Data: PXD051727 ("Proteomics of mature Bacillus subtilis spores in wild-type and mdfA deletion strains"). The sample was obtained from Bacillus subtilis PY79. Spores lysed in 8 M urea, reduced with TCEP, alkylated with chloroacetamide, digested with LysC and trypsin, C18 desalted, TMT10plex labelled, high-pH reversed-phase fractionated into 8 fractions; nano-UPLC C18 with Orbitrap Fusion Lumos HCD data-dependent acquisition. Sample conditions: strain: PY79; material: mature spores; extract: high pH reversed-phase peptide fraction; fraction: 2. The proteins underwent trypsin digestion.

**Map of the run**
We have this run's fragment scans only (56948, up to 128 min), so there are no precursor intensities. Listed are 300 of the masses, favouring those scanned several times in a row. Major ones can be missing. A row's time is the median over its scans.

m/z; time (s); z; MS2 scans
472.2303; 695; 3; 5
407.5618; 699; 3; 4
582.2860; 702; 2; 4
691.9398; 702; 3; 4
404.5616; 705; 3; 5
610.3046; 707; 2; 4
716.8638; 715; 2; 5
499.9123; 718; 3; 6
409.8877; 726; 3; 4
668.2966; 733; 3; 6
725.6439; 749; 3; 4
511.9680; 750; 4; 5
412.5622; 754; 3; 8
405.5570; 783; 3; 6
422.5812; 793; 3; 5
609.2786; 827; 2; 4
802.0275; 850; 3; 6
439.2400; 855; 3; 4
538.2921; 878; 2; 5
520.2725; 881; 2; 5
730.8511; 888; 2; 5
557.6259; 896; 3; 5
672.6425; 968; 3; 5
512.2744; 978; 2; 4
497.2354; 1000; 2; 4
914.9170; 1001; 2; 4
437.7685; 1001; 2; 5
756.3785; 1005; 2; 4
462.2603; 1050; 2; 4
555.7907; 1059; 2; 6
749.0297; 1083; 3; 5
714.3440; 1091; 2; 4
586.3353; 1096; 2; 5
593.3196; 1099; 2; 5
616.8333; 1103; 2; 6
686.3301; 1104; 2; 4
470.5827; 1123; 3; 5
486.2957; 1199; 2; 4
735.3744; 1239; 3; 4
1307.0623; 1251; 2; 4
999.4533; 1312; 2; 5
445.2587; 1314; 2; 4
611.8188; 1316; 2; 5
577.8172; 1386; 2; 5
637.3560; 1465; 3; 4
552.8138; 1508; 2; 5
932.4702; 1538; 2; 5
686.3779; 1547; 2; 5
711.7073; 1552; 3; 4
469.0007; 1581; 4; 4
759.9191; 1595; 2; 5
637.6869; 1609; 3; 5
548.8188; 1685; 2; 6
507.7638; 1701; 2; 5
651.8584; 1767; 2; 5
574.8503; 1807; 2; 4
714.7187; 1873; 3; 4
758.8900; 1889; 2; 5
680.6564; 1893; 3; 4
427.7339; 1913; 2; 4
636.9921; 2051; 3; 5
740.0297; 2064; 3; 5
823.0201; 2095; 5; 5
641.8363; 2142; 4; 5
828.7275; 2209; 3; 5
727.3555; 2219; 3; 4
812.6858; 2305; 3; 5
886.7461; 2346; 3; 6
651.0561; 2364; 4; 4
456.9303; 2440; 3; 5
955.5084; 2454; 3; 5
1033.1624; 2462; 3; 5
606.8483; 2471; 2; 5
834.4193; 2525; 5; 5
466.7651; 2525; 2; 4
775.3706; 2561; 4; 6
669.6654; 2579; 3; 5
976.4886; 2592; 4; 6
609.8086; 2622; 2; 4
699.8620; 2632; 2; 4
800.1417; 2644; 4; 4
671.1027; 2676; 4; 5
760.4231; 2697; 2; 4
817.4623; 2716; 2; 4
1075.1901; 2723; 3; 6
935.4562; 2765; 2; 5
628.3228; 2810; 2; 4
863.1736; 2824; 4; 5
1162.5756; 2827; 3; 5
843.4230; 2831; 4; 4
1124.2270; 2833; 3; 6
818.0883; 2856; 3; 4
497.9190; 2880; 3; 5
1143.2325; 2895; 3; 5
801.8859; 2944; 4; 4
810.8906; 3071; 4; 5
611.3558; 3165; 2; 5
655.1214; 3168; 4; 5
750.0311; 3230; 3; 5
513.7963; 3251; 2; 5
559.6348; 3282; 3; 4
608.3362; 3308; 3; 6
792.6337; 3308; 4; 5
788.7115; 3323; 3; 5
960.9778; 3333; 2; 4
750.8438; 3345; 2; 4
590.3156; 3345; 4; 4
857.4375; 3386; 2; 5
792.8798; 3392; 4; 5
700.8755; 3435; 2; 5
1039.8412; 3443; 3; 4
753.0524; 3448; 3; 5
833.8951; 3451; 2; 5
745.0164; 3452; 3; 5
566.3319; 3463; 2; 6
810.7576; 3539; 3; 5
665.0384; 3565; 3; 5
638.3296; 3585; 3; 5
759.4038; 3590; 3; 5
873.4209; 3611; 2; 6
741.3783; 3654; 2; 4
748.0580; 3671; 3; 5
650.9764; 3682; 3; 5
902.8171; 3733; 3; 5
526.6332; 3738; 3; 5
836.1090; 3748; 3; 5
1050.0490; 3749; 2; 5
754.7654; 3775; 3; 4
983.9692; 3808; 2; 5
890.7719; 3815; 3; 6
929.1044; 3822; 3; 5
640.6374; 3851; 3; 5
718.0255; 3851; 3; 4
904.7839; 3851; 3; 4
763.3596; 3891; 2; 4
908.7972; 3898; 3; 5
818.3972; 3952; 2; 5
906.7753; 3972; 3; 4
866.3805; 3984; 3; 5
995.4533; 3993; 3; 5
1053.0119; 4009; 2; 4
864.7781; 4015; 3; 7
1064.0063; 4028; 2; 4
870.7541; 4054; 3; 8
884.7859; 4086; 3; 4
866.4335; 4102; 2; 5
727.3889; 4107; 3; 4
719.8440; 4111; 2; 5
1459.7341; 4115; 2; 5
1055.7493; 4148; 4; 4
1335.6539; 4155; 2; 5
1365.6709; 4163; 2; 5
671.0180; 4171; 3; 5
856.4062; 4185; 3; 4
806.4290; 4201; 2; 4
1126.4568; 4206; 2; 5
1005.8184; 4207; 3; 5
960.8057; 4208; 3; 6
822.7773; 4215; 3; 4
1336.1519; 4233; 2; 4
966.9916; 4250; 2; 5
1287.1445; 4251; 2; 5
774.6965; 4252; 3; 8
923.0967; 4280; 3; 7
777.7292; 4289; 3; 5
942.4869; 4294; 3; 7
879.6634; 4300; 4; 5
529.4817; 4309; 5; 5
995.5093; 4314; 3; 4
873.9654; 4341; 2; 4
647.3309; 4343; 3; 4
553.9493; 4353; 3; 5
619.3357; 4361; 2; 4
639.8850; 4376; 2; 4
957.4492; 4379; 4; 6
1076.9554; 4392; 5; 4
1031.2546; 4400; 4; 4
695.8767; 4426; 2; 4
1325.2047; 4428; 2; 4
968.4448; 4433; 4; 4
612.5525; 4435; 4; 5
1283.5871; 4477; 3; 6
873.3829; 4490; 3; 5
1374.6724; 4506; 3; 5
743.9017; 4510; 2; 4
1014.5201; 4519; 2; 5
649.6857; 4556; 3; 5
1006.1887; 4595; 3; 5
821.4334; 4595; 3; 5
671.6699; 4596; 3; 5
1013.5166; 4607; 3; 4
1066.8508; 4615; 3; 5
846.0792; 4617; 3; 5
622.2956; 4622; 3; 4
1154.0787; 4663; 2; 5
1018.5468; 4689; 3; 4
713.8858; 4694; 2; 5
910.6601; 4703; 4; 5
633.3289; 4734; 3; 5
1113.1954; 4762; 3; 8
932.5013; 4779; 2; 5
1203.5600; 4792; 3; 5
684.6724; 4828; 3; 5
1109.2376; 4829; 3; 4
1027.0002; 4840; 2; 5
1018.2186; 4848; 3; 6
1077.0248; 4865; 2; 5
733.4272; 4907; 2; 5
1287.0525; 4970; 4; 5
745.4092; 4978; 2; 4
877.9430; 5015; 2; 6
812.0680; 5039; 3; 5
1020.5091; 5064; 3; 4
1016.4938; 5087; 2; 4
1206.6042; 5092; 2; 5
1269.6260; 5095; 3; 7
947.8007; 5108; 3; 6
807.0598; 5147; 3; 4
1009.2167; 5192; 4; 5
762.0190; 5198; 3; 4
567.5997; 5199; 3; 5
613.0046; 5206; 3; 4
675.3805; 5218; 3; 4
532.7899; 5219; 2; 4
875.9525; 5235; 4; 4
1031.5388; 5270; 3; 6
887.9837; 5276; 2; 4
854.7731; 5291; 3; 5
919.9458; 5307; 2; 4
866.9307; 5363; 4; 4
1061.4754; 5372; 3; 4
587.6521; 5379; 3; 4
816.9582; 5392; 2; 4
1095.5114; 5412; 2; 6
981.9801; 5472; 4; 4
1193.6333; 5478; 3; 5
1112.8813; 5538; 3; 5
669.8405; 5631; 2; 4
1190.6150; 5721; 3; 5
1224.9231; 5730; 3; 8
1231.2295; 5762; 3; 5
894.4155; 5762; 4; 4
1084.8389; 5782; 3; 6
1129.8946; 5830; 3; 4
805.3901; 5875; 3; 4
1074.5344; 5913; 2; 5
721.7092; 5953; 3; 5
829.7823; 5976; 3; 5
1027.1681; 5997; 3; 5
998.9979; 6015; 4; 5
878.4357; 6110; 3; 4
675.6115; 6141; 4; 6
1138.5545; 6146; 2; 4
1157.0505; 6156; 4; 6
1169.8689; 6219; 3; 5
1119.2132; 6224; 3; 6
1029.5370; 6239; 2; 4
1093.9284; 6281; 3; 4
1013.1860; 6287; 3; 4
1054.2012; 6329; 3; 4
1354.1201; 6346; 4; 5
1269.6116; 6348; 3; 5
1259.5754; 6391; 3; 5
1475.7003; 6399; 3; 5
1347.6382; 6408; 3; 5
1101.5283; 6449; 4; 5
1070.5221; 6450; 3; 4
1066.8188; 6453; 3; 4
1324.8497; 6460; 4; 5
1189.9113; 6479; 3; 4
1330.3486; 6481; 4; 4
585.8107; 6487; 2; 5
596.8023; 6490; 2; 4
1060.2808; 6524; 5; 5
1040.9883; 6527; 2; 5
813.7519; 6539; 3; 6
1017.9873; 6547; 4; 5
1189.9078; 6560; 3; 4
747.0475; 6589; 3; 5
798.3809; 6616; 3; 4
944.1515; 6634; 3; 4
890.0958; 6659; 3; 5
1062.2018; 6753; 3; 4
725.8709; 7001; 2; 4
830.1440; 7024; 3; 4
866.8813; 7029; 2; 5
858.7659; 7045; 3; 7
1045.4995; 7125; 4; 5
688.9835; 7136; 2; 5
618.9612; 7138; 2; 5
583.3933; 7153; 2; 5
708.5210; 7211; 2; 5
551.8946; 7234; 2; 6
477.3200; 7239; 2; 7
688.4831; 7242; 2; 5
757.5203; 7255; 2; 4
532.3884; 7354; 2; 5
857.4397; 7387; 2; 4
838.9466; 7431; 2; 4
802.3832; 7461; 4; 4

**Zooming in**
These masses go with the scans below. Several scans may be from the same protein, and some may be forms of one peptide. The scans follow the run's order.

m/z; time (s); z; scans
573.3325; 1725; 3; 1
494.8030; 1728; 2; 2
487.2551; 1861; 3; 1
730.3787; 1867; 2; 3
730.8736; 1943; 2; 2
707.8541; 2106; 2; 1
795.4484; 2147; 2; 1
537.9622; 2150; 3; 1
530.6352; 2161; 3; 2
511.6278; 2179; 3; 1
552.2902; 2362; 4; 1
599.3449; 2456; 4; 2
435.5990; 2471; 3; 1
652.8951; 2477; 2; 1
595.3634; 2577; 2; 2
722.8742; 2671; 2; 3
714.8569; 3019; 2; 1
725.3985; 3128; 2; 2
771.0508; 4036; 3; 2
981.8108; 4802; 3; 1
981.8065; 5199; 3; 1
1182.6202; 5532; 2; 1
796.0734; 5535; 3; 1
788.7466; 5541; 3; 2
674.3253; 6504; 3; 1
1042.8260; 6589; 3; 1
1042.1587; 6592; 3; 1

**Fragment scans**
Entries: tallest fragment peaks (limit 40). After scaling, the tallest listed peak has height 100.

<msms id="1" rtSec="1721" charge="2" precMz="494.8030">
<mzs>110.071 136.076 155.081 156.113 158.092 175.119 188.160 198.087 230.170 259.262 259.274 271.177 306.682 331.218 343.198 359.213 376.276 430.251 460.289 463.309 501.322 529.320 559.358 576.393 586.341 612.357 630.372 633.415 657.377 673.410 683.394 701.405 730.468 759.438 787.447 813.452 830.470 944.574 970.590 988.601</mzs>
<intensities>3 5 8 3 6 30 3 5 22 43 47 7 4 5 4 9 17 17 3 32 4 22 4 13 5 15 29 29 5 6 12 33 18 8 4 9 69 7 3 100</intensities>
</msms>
Proposed peptide: [TMT6plex]-EAVTAIR - confident
Explained peaks:
158.09	y1-17
175.12	y1
230.17	whole tag
271.18	y2-17
331.22	a1
343.20	internal-AVTA
359.21	b1
430.25	b2
460.29	y4
501.32	a3
529.32	b3
559.36	y5
612.36	b4-18
630.37	b4
673.41	a5
683.39	b5-18
701.41	b5
988.60	p

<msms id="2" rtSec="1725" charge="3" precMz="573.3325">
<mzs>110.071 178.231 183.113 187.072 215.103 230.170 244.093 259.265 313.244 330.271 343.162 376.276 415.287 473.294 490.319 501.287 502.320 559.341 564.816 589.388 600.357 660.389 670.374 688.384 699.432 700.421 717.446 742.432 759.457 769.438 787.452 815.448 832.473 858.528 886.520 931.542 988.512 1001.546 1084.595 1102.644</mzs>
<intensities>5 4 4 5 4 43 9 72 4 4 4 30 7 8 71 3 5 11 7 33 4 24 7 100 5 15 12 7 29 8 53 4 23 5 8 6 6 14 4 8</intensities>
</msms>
Proposed peptide: [TMT6plex]-KGSGEVVDQVNK[TMT6plex] - leaning; or K[TMT6plex]GSGEVVDQVNK[TMT6plex] - doubtful
Explained peaks for the first candidate:
187.07	internal-GE
215.10	internal-VD
230.17	whole tag
244.09	internal-DQ
330.27	a1
343.16	internal-VDQ
376.28	y1
415.29	b2
473.29	y2-17
490.32	y2
502.32	b3
559.34	b4
589.39	y3
660.39	a5
670.37	b5-18
688.38	b5
699.43	y4-18
700.42	y4-17
717.45	y4
759.46	a6
769.44	b6-18
787.45	b6
815.45	y5-17
832.47	y5
858.53	a7
886.52	b7
931.54	y6
1001.55	b8

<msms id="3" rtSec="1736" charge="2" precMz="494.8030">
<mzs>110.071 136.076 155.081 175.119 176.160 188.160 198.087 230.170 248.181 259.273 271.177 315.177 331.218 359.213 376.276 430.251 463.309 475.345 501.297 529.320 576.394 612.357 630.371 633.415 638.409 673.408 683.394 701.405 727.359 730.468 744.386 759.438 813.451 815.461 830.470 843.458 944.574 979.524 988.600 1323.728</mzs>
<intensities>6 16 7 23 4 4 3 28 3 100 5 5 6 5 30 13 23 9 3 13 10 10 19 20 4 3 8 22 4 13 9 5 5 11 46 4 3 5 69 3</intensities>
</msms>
The same precursor as scan 1 and at about the same time. The peaks in common include that scan's b1, b2, b3, b4, b5 and y1.
Proposed peptide: [TMT6plex]-EAVTAIR - confident
Explained peaks:
175.12	y1
230.17	whole tag
271.18	y2-17
331.22	a1
359.21	b1
430.25	b2
529.32	b3
612.36	b4-18
630.37	b4
673.41	a5
683.39	b5-18
701.41	b5
988.60	p

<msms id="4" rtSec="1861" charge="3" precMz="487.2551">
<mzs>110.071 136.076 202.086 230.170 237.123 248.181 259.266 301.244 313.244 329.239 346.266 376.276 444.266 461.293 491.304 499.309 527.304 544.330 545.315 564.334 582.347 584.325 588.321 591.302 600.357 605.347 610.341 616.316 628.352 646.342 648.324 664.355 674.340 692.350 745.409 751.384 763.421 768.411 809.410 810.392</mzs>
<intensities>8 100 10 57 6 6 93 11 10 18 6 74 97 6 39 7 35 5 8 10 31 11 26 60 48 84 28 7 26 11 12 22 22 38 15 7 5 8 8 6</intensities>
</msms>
Proposed peptide: [TMT6plex]-VDM[Oxidation]TYNDK[TMT6plex] - confident
Explained peaks:
136.08	imm(Y)
230.17	whole tag
301.24	a1
329.24	b1
376.28	y1
444.27	b2
491.30	y2
527.30	b3-64
588.32	y3-17
591.30	b3
605.35	y3
628.35	b4-64
664.36	a4
674.34	b4-18
692.35	b4
751.38	y4-17
768.41	y4

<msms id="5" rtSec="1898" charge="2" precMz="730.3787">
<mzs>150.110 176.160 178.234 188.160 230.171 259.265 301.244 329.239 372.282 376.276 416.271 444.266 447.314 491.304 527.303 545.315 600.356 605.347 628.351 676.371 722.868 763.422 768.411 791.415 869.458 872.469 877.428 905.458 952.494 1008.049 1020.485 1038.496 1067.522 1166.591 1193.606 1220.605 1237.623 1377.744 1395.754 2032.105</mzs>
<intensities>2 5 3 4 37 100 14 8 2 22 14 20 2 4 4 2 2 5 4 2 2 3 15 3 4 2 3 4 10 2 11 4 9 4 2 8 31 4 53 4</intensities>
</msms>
The same neutral mass as scan 4, at another charge. Recurring here: that scan's b1, b2, y1, y2, y3 and y4.
Proposed peptide: [TMT6plex]-VDM[Oxidation]TYNDK[TMT6plex] - confident
Explained peaks:
230.17	whole tag
301.24	a1
329.24	b1
376.28	y1
416.27	a2
444.27	b2
491.30	y2
527.30	b3-64
605.35	y3
628.35	b4-64
768.41	y4
791.42	b5-64
869.46	y5
905.46	b6-64
952.49	y6-64
1020.49	b7-64
1067.52	y7-64

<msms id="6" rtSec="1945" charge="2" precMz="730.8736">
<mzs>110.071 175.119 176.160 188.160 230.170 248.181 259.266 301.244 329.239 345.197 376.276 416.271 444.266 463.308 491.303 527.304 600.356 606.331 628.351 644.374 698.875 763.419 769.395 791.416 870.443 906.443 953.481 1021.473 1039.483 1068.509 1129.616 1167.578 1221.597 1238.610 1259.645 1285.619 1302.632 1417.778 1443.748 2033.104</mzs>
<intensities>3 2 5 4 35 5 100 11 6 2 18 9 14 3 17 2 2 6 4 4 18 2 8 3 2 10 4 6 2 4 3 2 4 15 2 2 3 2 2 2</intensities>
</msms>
Against scan 4, this peptide measures about 0.99 Da heavier. Shared peaks include scan 4's b1, b2, y1 and y2. Moved by the same mass: scan 4's y3 to 606.33, y4 to 769.40.
Proposed peptide: [TMT6plex]-VDM[Oxidation]TYN[Deamidated]DK[TMT6plex] - confident
Explained peaks:
230.17	whole tag
301.24	a1
329.24	b1
376.28	y1
416.27	a2
444.27	b2
491.30	y2
527.30	b3-64
606.33	y3
628.35	b4-64
698.88	p-64^2
769.40	y4
791.42	b5-64
870.44	y5
906.44	b6-64
953.48	y6-64
1021.47	b7-64
1068.51	y7-64

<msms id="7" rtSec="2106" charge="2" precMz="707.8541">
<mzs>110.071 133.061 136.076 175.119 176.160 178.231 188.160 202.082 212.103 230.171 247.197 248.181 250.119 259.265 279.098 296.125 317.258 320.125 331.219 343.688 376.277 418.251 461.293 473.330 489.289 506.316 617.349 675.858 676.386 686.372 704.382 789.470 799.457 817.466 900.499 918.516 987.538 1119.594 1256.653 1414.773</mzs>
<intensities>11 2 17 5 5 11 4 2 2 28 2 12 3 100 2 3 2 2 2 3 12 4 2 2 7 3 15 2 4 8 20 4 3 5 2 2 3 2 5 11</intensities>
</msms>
Proposed peptide: [TMT6plex]-TSAQSLTSNYN - confident
Explained peaks:
133.06	y1
136.08	imm(Y)
230.17	whole tag
279.10	y2-17
296.13	y2
331.22	b1
418.25	b2
461.29	a3
489.29	b3
617.35	b4
676.39	a5
686.37	b5-18
704.38	b5
789.47	a6
799.46	b6-18
817.47	b6
900.50	b7-18
918.52	b7
987.54	b8-18
1119.59	b9

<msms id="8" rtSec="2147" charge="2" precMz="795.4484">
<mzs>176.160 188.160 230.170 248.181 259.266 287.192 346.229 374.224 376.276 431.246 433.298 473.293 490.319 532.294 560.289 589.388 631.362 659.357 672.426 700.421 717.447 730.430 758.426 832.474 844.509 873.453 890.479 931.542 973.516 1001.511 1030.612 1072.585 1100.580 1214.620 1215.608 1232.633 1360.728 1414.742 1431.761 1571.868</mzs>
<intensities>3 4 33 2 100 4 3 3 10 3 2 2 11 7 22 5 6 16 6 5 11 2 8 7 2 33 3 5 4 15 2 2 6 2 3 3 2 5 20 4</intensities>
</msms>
Proposed peptide: [TMT6plex]-GSGEVVDQVNK[TMT6plex] - confident
Explained peaks:
230.17	whole tag
287.19	b1
346.23	a2
374.22	b2
376.28	y1
431.25	b3
473.29	y2-17
490.32	y2
532.29	a4
560.29	b4
589.39	y3
631.36	a5
659.36	b5
700.42	y4-17
717.45	y4
730.43	a6
758.43	b6
832.47	y5
873.45	b7
931.54	y6
973.52	a8
1001.51	b8
1030.61	y7
1072.59	a9
1100.58	b9
1214.62	b10

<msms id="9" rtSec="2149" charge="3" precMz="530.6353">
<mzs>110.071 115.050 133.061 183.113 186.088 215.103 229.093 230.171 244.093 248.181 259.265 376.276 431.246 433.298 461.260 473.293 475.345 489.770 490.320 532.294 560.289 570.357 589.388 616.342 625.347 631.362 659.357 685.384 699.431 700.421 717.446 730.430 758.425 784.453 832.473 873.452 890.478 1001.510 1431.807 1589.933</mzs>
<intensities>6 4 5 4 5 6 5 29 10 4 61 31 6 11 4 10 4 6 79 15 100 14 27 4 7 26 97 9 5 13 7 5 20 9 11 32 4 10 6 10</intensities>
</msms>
The same neutral mass as scan 8, at another charge and at about the same time. The peaks in common include scan 8's b6, b7, b8, y1, y2, y3, y4 and y5.
Proposed peptide: [TMT6plex]-GSGEVVDQVNK[TMT6plex] - confident
Explained peaks:
215.10	internal-VD
230.17	whole tag
244.09	internal-DQ
376.28	y1
431.25	b3
473.29	y2-17
490.32	y2
532.29	a4
560.29	b4
589.39	y3
631.36	a5
659.36	b5
699.43	y4-18
700.42	y4-17
717.45	y4
730.43	a6
758.43	b6
832.47	y5
873.45	b7
1001.51	b8

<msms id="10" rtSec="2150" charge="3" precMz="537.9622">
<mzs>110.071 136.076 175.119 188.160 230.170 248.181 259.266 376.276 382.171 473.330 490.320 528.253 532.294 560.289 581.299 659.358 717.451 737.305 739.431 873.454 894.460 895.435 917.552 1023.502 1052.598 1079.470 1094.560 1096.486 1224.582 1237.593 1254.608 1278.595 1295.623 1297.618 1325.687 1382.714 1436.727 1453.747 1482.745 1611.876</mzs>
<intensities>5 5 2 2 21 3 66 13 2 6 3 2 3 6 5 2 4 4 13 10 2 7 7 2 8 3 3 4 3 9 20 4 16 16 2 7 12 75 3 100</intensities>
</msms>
Proposed peptide: [TMT6plex]-GSGEVVDQVNK[TMT6plex] with a sodium ion in place of a proton (+21.982 Da) (unlocalised) - tentative
Explained peaks:
230.17	whole tag
376.28	y1
490.32	y2
532.29	p-17^3
560.29	b4
659.36	b5
717.45	y4
895.44	b7
1023.50	b8
1052.60	y7
1325.69	y10
1611.88	p

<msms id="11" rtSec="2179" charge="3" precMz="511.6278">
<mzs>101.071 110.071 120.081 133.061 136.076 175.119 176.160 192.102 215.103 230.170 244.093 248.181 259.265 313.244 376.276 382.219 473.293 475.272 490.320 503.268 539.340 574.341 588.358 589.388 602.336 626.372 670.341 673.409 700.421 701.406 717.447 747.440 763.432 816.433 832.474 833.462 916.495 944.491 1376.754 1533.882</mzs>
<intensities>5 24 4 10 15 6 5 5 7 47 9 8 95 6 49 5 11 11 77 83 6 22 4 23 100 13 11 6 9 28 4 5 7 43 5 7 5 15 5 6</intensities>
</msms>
Against scan 8, this peptide measures about 57.02 Da lighter. The peaks in common include scan 8's y1, y2, y3, y4 and y5. Moved by the same mass: that scan's b4 to 503.27 (b3 here), b5 to 602.34 (b4 here), b6 to 701.41 (b5 here), b7 to 816.43 (b6 here), b8 to 944.49 (b7 here).
Proposed peptide: [TMT6plex]-SGEVVDQVNK[TMT6plex] - confident
Explained peaks:
101.07	imm(Q)
215.10	internal-VD
230.17	whole tag
244.09	internal-DQ
376.28	y1
473.29	y2-17
475.27	a3
490.32	y2
503.27	b3
574.34	a4
589.39	y3
602.34	b4
673.41	a5
700.42	y4-17
701.41	b5
717.45	y4
816.43	b6
832.47	y5
916.50	a7
944.49	b7

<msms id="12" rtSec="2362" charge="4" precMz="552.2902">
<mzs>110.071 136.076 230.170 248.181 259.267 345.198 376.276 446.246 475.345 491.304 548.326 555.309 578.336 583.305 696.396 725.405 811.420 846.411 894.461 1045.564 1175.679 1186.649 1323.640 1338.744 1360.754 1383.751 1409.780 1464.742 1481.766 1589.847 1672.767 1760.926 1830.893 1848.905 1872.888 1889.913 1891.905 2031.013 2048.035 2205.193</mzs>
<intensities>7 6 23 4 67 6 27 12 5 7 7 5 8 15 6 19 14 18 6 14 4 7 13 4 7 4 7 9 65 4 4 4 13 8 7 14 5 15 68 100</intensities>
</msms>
Proposed peptide: [TMT6plex]-TDREDK[TMT6plex]YDFSDK[TMT6plex] - fairly confident
Explained peaks:
136.08	imm(Y)
230.17	whole tag
376.28	y1
446.25	b2
491.30	y2
578.34	y3
725.41	y4
846.41	b5
1186.65	b6-17
1360.75	y7
1464.74	b8-17
1481.77	b8
1760.93	y10
1830.89	b11

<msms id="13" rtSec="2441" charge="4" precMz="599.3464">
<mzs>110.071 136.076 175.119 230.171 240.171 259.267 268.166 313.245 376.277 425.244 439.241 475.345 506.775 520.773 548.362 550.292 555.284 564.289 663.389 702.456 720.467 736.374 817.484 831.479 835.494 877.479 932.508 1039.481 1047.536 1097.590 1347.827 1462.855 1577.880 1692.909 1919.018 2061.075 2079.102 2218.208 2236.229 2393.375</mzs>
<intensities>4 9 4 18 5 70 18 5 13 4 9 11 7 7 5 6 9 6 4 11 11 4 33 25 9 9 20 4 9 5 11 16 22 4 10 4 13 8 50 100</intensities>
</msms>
Proposed peptide: [TMT6plex]-K[TMT6plex]DN[Deamidated]N[Deamidated]DIK[TMT6plex]SEADVK[TMT6plex] - confident
Explained peaks:
230.17	whole tag
376.28	y1
439.24	y6^2
475.35	y2
702.46	b2
817.48	b3
877.48	y6
932.51	b4
1047.54	b5
1347.83	y8
1462.86	y9
1577.88	y10
1692.91	y11

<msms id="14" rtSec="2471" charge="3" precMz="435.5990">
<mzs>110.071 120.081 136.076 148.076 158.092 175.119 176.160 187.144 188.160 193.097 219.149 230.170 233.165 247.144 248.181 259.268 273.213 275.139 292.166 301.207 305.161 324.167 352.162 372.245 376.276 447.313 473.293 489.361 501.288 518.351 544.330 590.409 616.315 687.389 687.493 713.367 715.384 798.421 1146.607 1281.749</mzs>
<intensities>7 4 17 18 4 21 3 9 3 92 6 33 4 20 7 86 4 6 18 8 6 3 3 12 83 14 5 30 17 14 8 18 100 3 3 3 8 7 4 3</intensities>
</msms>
Proposed peptide: [TMT6plex]-AAEDVTIK[TMT6plex] - confident
Explained peaks:
230.17	whole tag
273.21	a1
301.21	b1
372.25	b2
376.28	y1
473.29	a3
489.36	y2
501.29	b3
590.41	y3
616.32	b4
687.39	a5
715.38	b5
798.42	b6-18

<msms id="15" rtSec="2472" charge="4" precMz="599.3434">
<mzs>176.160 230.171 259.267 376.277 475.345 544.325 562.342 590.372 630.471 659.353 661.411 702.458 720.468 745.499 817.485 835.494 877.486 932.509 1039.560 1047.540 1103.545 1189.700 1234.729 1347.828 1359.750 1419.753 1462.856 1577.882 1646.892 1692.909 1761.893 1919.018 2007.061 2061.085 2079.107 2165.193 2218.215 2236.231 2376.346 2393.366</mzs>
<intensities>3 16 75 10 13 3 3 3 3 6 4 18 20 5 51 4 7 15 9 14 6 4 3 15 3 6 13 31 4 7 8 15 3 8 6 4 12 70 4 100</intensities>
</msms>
Same precursor as scan 13. The peaks in common include that scan's b5, y1, y2, y6, y8, y9, y10 and y11.
Proposed peptide: [TMT6plex]-K[TMT6plex]DN[Deamidated]N[Deamidated]DIK[TMT6plex]SEADVK[TMT6plex] - confident
Explained peaks:
230.17	whole tag
376.28	y1
475.35	y2
590.37	y3
661.41	y4
702.46	b2
817.49	b3
877.49	y6
932.51	b4
1047.54	b5
1347.83	y8
1462.86	y9
1577.88	y10
1692.91	y11

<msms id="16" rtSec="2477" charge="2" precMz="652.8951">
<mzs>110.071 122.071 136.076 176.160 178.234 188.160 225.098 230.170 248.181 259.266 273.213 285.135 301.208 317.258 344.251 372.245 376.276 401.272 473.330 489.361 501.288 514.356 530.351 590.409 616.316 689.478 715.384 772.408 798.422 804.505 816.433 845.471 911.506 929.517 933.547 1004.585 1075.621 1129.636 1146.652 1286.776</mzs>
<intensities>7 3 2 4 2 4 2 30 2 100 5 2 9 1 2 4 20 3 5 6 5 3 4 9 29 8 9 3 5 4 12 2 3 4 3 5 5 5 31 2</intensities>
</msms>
Same neutral mass as scan 14, in a different charge state and at about the same time. The peaks in common include that scan's b1, b2, b3, b4, b5, y1, y2 and y3.
Proposed peptide: [TMT6plex]-AAEDVTIK[TMT6plex] - confident
Explained peaks:
230.17	whole tag
273.21	a1
301.21	b1
344.25	a2
372.25	b2
376.28	y1
489.36	y2
501.29	b3
590.41	y3
616.32	b4
689.48	y4
715.38	b5
798.42	b6-18
804.51	y5
816.43	b6
911.51	b7-18
929.52	b7
933.55	y6
1004.59	y7

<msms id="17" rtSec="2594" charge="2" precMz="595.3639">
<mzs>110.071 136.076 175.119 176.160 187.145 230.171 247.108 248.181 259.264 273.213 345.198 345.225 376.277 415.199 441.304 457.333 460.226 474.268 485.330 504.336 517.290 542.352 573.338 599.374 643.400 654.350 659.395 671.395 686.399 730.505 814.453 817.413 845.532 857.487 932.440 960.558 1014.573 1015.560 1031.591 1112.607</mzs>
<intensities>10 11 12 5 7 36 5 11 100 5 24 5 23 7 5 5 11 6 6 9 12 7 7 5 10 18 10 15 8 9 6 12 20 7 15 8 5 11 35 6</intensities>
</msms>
Proposed peptide: [TMT6plex]-DDLAGLK[TMT6plex] - fairly confident
Explained peaks:
230.17	whole tag
345.20	b1
376.28	y1
460.23	b2
730.51	y5
814.45	b6
845.53	y6

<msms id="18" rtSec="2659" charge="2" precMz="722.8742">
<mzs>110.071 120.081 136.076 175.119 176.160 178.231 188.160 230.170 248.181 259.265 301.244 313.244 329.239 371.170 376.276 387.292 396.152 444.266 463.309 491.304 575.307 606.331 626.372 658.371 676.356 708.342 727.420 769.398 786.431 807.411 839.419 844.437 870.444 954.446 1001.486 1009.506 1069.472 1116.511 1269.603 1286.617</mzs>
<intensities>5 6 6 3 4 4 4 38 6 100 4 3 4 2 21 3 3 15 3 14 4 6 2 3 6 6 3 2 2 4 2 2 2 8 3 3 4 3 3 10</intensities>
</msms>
Compared with scan 6, the neutral mass is about 16.00 Da lighter. The peaks in common include that scan's b1, b2, y1, y2, y3, y4 and y5.
Proposed peptide: [TMT6plex]-VDMTYN[Deamidated]DK[TMT6plex] - confident
Explained peaks:
136.08	imm(Y)
230.17	whole tag
301.24	a1
329.24	b1
376.28	y1
444.27	b2
491.30	y2
575.31	b3
606.33	y3
676.36	b4
769.40	y4
839.42	b5
870.44	y5
954.45	b6
1001.49	y6
1069.47	b7
1116.51	y7

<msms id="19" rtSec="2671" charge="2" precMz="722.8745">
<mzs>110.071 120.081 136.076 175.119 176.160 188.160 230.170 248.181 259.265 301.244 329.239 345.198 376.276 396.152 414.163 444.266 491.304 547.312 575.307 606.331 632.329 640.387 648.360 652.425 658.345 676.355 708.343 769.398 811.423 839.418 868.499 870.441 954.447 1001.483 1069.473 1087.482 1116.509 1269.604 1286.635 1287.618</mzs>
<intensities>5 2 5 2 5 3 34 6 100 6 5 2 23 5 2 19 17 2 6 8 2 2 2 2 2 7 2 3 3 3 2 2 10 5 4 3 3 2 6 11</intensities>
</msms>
The same precursor as scan 18 and at about the same time. Shared peaks include scan 18's b7, y1, y2, y3, y4, y5, y6 and y7.
Proposed peptide: [TMT6plex]-VDMTYN[Deamidated]DK[TMT6plex] - confident
Explained peaks:
136.08	imm(Y)
230.17	whole tag
301.24	a1
329.24	b1
376.28	y1
444.27	b2
491.30	y2
547.31	a3
575.31	b3
606.33	y3
648.36	a4
658.35	b4-18
676.36	b4
769.40	y4
811.42	a5
839.42	b5
870.44	y5
954.45	b6
1001.48	y6
1069.47	b7
1116.51	y7

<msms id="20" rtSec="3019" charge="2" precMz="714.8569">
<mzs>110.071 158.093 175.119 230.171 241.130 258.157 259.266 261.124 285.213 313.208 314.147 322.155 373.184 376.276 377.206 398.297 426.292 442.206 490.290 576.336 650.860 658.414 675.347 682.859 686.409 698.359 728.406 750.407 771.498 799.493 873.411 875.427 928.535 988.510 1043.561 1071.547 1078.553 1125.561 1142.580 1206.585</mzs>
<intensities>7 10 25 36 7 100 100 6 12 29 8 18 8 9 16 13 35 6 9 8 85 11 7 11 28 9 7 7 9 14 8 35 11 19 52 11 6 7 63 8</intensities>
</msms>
Proposed peptide: [TMT6plex]-M[Oxidation]LPYIEDM[Oxidation]R - fairly confident
Explained peaks:
158.09	y1-17
175.12	y1
230.17	whole tag
258.16	y2-64
322.16	y2
373.18	y3-64
377.21	b1
426.29	b2-64
490.29	b2
682.86	p-64^2
686.41	b4-64
750.41	b4
799.49	b5-64
875.43	y7-64
928.54	b6-64
988.51	y8-64
1043.56	b7-64

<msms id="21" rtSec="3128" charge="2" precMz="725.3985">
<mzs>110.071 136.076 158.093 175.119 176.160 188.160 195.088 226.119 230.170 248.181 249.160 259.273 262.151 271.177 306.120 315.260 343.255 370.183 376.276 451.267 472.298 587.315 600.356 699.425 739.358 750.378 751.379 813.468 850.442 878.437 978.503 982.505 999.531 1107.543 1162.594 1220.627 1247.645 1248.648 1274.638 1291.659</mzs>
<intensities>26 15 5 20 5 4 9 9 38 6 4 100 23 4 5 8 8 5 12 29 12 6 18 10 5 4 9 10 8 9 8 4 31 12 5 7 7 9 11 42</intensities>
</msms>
Proposed peptide: [TMT6plex]-LEQVNADYIR - confident
Explained peaks:
136.08	imm(Y)
158.09	y1-17
175.12	y1
230.17	whole tag
271.18	y2-17
315.26	a1
343.26	b1
451.27	y3
472.30	b2
600.36	b3
699.43	b4
751.38	y6
813.47	b5
850.44	y7
978.50	y8
982.51	b7-17
999.53	b7
1107.54	y9
1162.59	b8

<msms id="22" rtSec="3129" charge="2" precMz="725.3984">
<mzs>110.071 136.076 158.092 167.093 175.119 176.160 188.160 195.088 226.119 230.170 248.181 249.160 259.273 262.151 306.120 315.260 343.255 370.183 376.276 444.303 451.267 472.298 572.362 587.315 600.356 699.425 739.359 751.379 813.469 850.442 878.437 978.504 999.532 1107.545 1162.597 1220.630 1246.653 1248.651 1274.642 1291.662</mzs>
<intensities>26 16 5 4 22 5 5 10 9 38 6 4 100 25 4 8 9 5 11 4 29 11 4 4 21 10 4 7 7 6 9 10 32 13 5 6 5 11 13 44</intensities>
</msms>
The same precursor as scan 21 and at about the same time. The peaks in common include that scan's b7, b8, y1, y3, y6, y7, y8 and y9.
Proposed peptide: [TMT6plex]-LEQVNADYIR - confident
Explained peaks:
136.08	imm(Y)
158.09	y1-17
175.12	y1
230.17	whole tag
315.26	a1
343.26	b1
444.30	a2
451.27	y3
472.30	b2
572.36	a3
600.36	b3
699.43	b4
751.38	y6
813.47	b5
850.44	y7
978.50	y8
999.53	b7
1107.55	y9
1162.60	b8

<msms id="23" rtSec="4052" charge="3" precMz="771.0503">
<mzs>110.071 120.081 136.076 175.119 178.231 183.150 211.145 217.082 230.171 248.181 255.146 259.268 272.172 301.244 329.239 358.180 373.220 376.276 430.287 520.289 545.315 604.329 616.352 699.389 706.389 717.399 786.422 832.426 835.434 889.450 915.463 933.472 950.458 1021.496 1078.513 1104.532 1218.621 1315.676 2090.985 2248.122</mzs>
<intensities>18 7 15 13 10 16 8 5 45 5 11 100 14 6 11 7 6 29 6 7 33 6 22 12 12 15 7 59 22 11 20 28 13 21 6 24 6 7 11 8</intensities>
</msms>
Proposed peptide: [TMT6plex]-VTDATDTPIM[Oxidation]ADESVFTPR - confident
Explained peaks:
120.08	imm(F)
175.12	y1
183.15	internal-PI-28
211.15	internal-PI
217.08	internal-TD
230.17	whole tag
255.15	y2-17
272.17	y2
301.24	a1
329.24	b1
358.18	internal-PIM[Oxidation]
373.22	y3
430.29	b2
520.29	y4
545.32	b3
616.35	b4
699.39	b5-18
706.39	y6
717.40	b5
832.43	b6
835.43	y7
915.46	b7-18
933.47	b7
950.46	y8
1021.50	y9
1104.53	y10-64

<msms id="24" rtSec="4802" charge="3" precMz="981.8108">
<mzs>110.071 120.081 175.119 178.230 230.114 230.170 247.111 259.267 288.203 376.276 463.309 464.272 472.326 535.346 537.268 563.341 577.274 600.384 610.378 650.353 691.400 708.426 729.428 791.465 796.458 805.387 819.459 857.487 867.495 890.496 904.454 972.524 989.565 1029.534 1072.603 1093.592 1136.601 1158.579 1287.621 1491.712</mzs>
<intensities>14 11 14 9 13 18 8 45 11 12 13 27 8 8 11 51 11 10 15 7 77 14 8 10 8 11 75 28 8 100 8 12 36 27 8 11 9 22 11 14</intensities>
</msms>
Proposed peptide: [TMT6plex]-SFVQQAVM[Oxidation]VTN[Deamidated]GFEEGDQEQAILR at M+1 - leaning
Explained peaks:
120.08	imm(F)
175.12	y1
230.17	whole tag
247.11	internal-VM[Oxidation]
288.20	y2
464.27	b2
472.33	y4
535.35	a3
563.34	b3
600.38	y5
691.40	b4
729.43	y6
791.47	a5
819.46	b5
857.49	y7
890.50	b6
989.57	b7
1029.53	y9
1072.60	b8-64
1136.60	b8
1158.58	y10
1287.62	y11
1491.71	y13

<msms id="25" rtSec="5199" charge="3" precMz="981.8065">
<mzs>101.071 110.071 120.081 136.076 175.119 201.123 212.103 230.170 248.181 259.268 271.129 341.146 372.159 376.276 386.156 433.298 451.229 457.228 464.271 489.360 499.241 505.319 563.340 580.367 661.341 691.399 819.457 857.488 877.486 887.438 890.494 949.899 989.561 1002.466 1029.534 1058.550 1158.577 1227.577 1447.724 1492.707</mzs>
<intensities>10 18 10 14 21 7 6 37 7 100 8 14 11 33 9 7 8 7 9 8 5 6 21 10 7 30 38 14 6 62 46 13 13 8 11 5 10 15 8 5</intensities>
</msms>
Proposed peptide: [TMT6plex]-SFVQQAVM[Oxidation]VTN[Deamidated]GFEEGDQEQAILR at M+1 - tentative
Explained peaks:
101.07	imm(Q)
120.08	imm(F)
175.12	y1
230.17	whole tag
464.27	b2
563.34	b3
691.40	b4
819.46	b5
857.49	y7
890.49	b6
989.56	b7
1029.53	y9
1158.58	y10

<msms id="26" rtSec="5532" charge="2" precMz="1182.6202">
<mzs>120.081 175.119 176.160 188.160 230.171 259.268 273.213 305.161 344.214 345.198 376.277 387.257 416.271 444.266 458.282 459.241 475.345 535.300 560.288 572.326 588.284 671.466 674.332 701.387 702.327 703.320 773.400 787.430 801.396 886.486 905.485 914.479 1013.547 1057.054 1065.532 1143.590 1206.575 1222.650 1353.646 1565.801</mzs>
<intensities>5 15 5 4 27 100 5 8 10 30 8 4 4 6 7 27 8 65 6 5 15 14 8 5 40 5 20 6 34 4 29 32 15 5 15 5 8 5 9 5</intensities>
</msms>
Proposed peptide: [TMT6plex]-DVQQSIQDLTELQAVYER - fairly confident
Explained peaks:
175.12	y1
230.17	whole tag
345.20	b1
416.27	a2
444.27	b2
572.33	b3
1143.59	b8

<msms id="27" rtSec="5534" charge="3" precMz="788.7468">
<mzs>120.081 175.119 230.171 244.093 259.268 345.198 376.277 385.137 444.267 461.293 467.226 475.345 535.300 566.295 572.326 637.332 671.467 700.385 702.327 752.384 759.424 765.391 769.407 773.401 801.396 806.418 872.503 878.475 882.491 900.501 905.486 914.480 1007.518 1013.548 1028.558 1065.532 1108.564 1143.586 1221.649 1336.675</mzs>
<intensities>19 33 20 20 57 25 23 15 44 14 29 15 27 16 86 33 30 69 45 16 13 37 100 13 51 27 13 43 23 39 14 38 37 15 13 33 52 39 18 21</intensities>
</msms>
The same neutral mass as scan 26, in a different charge state and at about the same time. The peaks in common include scan 26's b1, b2, b3, b8 and y1.
Proposed peptide: [TMT6plex]-DVQQSIQDLTELQAVYER - confident
Explained peaks:
175.12	y1
230.17	whole tag
244.09	internal-QD
345.20	b1
444.27	b2
467.23	y3
566.30	y4
572.33	b3
637.33	y5
700.39	b4
765.39	y6
769.41	b5-18
872.50	a6
878.48	y7
882.49	b6-18
900.50	b6
1007.52	y8
1028.56	b7
1108.56	y9
1143.59	b8
1221.65	y10
1336.68	y11

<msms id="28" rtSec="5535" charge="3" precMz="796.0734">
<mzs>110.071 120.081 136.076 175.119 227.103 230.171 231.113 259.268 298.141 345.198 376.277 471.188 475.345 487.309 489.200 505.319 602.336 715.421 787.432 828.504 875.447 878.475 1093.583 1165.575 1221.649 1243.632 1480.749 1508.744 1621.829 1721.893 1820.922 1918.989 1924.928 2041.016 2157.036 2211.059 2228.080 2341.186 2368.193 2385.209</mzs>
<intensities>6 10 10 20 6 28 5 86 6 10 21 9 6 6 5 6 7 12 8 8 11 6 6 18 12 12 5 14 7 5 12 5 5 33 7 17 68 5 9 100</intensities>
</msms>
Proposed peptide: [TMT6plex]-DVQQSIQDLTELQAVYER with a sodium ion in place of a proton (+21.982 Da); the site is not settled - tentative
Explained peaks:
136.08	imm(Y)
175.12	y1
230.17	whole tag
345.20	b1
878.48	y7
1165.58	b8
1221.65	y10
1480.75	a11
1508.74	b11
1621.83	b12
1820.92	b14
1924.93	y16-18

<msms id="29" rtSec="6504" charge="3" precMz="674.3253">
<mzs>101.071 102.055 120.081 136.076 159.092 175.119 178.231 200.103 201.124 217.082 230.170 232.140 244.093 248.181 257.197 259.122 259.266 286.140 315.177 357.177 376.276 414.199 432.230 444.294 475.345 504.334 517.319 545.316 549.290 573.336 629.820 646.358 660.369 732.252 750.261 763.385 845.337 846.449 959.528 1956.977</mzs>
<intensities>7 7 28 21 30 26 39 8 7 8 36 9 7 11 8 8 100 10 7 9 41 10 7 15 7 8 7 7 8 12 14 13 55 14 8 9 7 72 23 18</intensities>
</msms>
Proposed peptide: unassigned

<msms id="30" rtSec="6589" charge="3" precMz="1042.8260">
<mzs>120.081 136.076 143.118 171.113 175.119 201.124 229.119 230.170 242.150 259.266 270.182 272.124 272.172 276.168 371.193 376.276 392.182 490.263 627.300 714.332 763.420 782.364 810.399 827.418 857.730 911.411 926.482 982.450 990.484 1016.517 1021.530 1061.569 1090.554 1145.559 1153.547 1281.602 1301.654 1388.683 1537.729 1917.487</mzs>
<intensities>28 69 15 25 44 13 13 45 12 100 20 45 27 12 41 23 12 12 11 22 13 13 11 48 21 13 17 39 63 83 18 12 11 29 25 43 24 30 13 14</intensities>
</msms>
Proposed peptide: [TMT6plex]-SYM[Oxidation]SLYYLDDFSLGEIAEEYEVSR at M+2 - fairly confident
Explained peaks:
120.08	imm(F)
136.08	imm(Y)
175.12	y1
230.17	whole tag
371.19	internal-GEIA
392.18	internal-YLD
490.26	y4
627.30	b3
714.33	b4
763.42	b5-64
782.36	y6
827.42	b5
911.41	y7
926.48	b6-64
982.45	y8
990.48	b6
1153.55	b7
1281.60	y11

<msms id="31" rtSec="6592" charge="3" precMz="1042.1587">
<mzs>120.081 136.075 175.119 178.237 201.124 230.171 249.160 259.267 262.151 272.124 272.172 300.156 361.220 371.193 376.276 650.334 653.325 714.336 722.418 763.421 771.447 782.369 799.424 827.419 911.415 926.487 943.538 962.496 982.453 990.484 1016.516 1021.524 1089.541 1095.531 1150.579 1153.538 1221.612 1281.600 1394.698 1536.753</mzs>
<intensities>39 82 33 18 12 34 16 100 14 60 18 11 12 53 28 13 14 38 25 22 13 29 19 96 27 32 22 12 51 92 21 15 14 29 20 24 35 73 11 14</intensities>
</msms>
Proposed peptide: [TMT6plex]-SYM[Oxidation]SLYYLDDFSLGEIAEEYEVSR - confident
Explained peaks:
120.08	imm(F)
136.08	imm(Y)
175.12	y1
201.12	internal-SL
230.17	whole tag
262.15	y2
300.16	internal-LGE
361.22	y3
371.19	internal-GEIA
650.33	b4-64
653.33	y5
714.34	b4
763.42	b5-64
782.37	y6
799.42	a5
827.42	b5
911.42	y7
926.49	b6-64
982.45	y8
990.48	b6
1089.54	b7-64
1095.53	y9
1153.54	b7
1281.60	y11
1394.70	y12

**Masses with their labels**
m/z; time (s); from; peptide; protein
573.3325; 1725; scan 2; [TMT6plex]-KGSGEVVDQVNK[TMT6plex] (site uncertain); tcyA
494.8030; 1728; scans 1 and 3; [TMT6plex]-EAVTAIR; ykfB
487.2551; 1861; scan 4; [TMT6plex]-VDM[Oxidation]TYNDK[TMT6plex]; tcyA
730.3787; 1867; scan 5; [TMT6plex]-VDM[Oxidation]TYNDK[TMT6plex]; tcyA
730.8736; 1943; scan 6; [TMT6plex]-VDM[Oxidation]TYN[Deamidated]DK[TMT6plex]; tcyA
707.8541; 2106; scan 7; [TMT6plex]-TSAQSLTSNYN; tcyA
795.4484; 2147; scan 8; [TMT6plex]-GSGEVVDQVNK[TMT6plex]; tcyA
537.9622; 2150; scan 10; [TMT6plex]-GSGEVVDQVNK[TMT6plex] with a sodium ion in place of a proton (+21.982 Da); the site is not settled (only a guess); tcyA, if the peptide is right
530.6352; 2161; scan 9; [TMT6plex]-GSGEVVDQVNK[TMT6plex]; tcyA
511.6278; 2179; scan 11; [TMT6plex]-SGEVVDQVNK[TMT6plex]; tcyA
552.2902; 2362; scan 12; [TMT6plex]-TDREDK[TMT6plex]YDFSDK[TMT6plex]; tcyA
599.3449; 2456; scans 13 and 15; [TMT6plex]-K[TMT6plex]DN[Deamidated]N[Deamidated]DIK[TMT6plex]SEADVK[TMT6plex]; tcyA
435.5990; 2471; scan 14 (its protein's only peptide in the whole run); [TMT6plex]-AAEDVTIK[TMT6plex]; yncF (rests on one peptide)
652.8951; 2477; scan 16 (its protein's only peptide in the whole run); [TMT6plex]-AAEDVTIK[TMT6plex]; yncF (rests on one peptide)
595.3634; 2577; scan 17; [TMT6plex]-DDLAGLK[TMT6plex]; ykfB
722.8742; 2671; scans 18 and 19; [TMT6plex]-VDMTYN[Deamidated]DK[TMT6plex]; tcyA
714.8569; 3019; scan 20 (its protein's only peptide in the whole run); [TMT6plex]-M[Oxidation]LPYIEDM[Oxidation]R; ispF (rests on one peptide)
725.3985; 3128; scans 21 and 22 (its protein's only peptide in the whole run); [TMT6plex]-LEQVNADYIR; frlD (rests on one peptide)
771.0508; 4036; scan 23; [TMT6plex]-VTDATDTPIM[Oxidation]ADESVFTPR; ykfB
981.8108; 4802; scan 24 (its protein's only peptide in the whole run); [TMT6plex]-SFVQQAVM[Oxidation]VTN[Deamidated]GFEEGDQEQAILR at M+1 (uncertain); yizC, if the peptide is right (rests on one peptide)
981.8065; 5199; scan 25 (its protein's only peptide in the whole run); [TMT6plex]-SFVQQAVM[Oxidation]VTN[Deamidated]GFEEGDQEQAILR at M+1 (uncertain); yizC, if the peptide is right (rests on one peptide)
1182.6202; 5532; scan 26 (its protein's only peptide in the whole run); [TMT6plex]-DVQQSIQDLTELQAVYER; yraG (rests on one peptide)
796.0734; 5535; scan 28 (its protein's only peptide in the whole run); [TMT6plex]-DVQQSIQDLTELQAVYER plus a sodium ion in place of a proton (+21.982 Da), site not determined (only a guess); yraG, if the peptide is right (rests on one peptide)
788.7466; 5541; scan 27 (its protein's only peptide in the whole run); [TMT6plex]-DVQQSIQDLTELQAVYER; yraG (rests on one peptide)
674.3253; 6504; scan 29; unknown; -
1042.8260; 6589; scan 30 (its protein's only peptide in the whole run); [TMT6plex]-SYM[Oxidation]SLYYLDDFSLGEIAEEYEVSR at M+2; ylxM (rests on one peptide)
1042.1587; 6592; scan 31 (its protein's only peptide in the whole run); [TMT6plex]-SYM[Oxidation]SLYYLDDFSLGEIAEEYEVSR; ylxM (rests on one peptide)

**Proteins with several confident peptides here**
- Scans 1, 3, 17 and 23: 3 peptides of L-Ala-D/L-Glu epimerase (ykfB, O34508). These scans cover residues 200-206, 225-231 and 233-251 of its 366 residues.
- Scans 2, 4, 5, 6, 7, 8, 9, 11, 12, 13, 15, 18 and 19: 7 peptides of L-cystine-binding protein TcyA (tcyA, P42199). These scans cover residues 116-127, 139-151, 154-164, 192-199 and 232-243 of its 268 residues. Scan 10 may belong here too.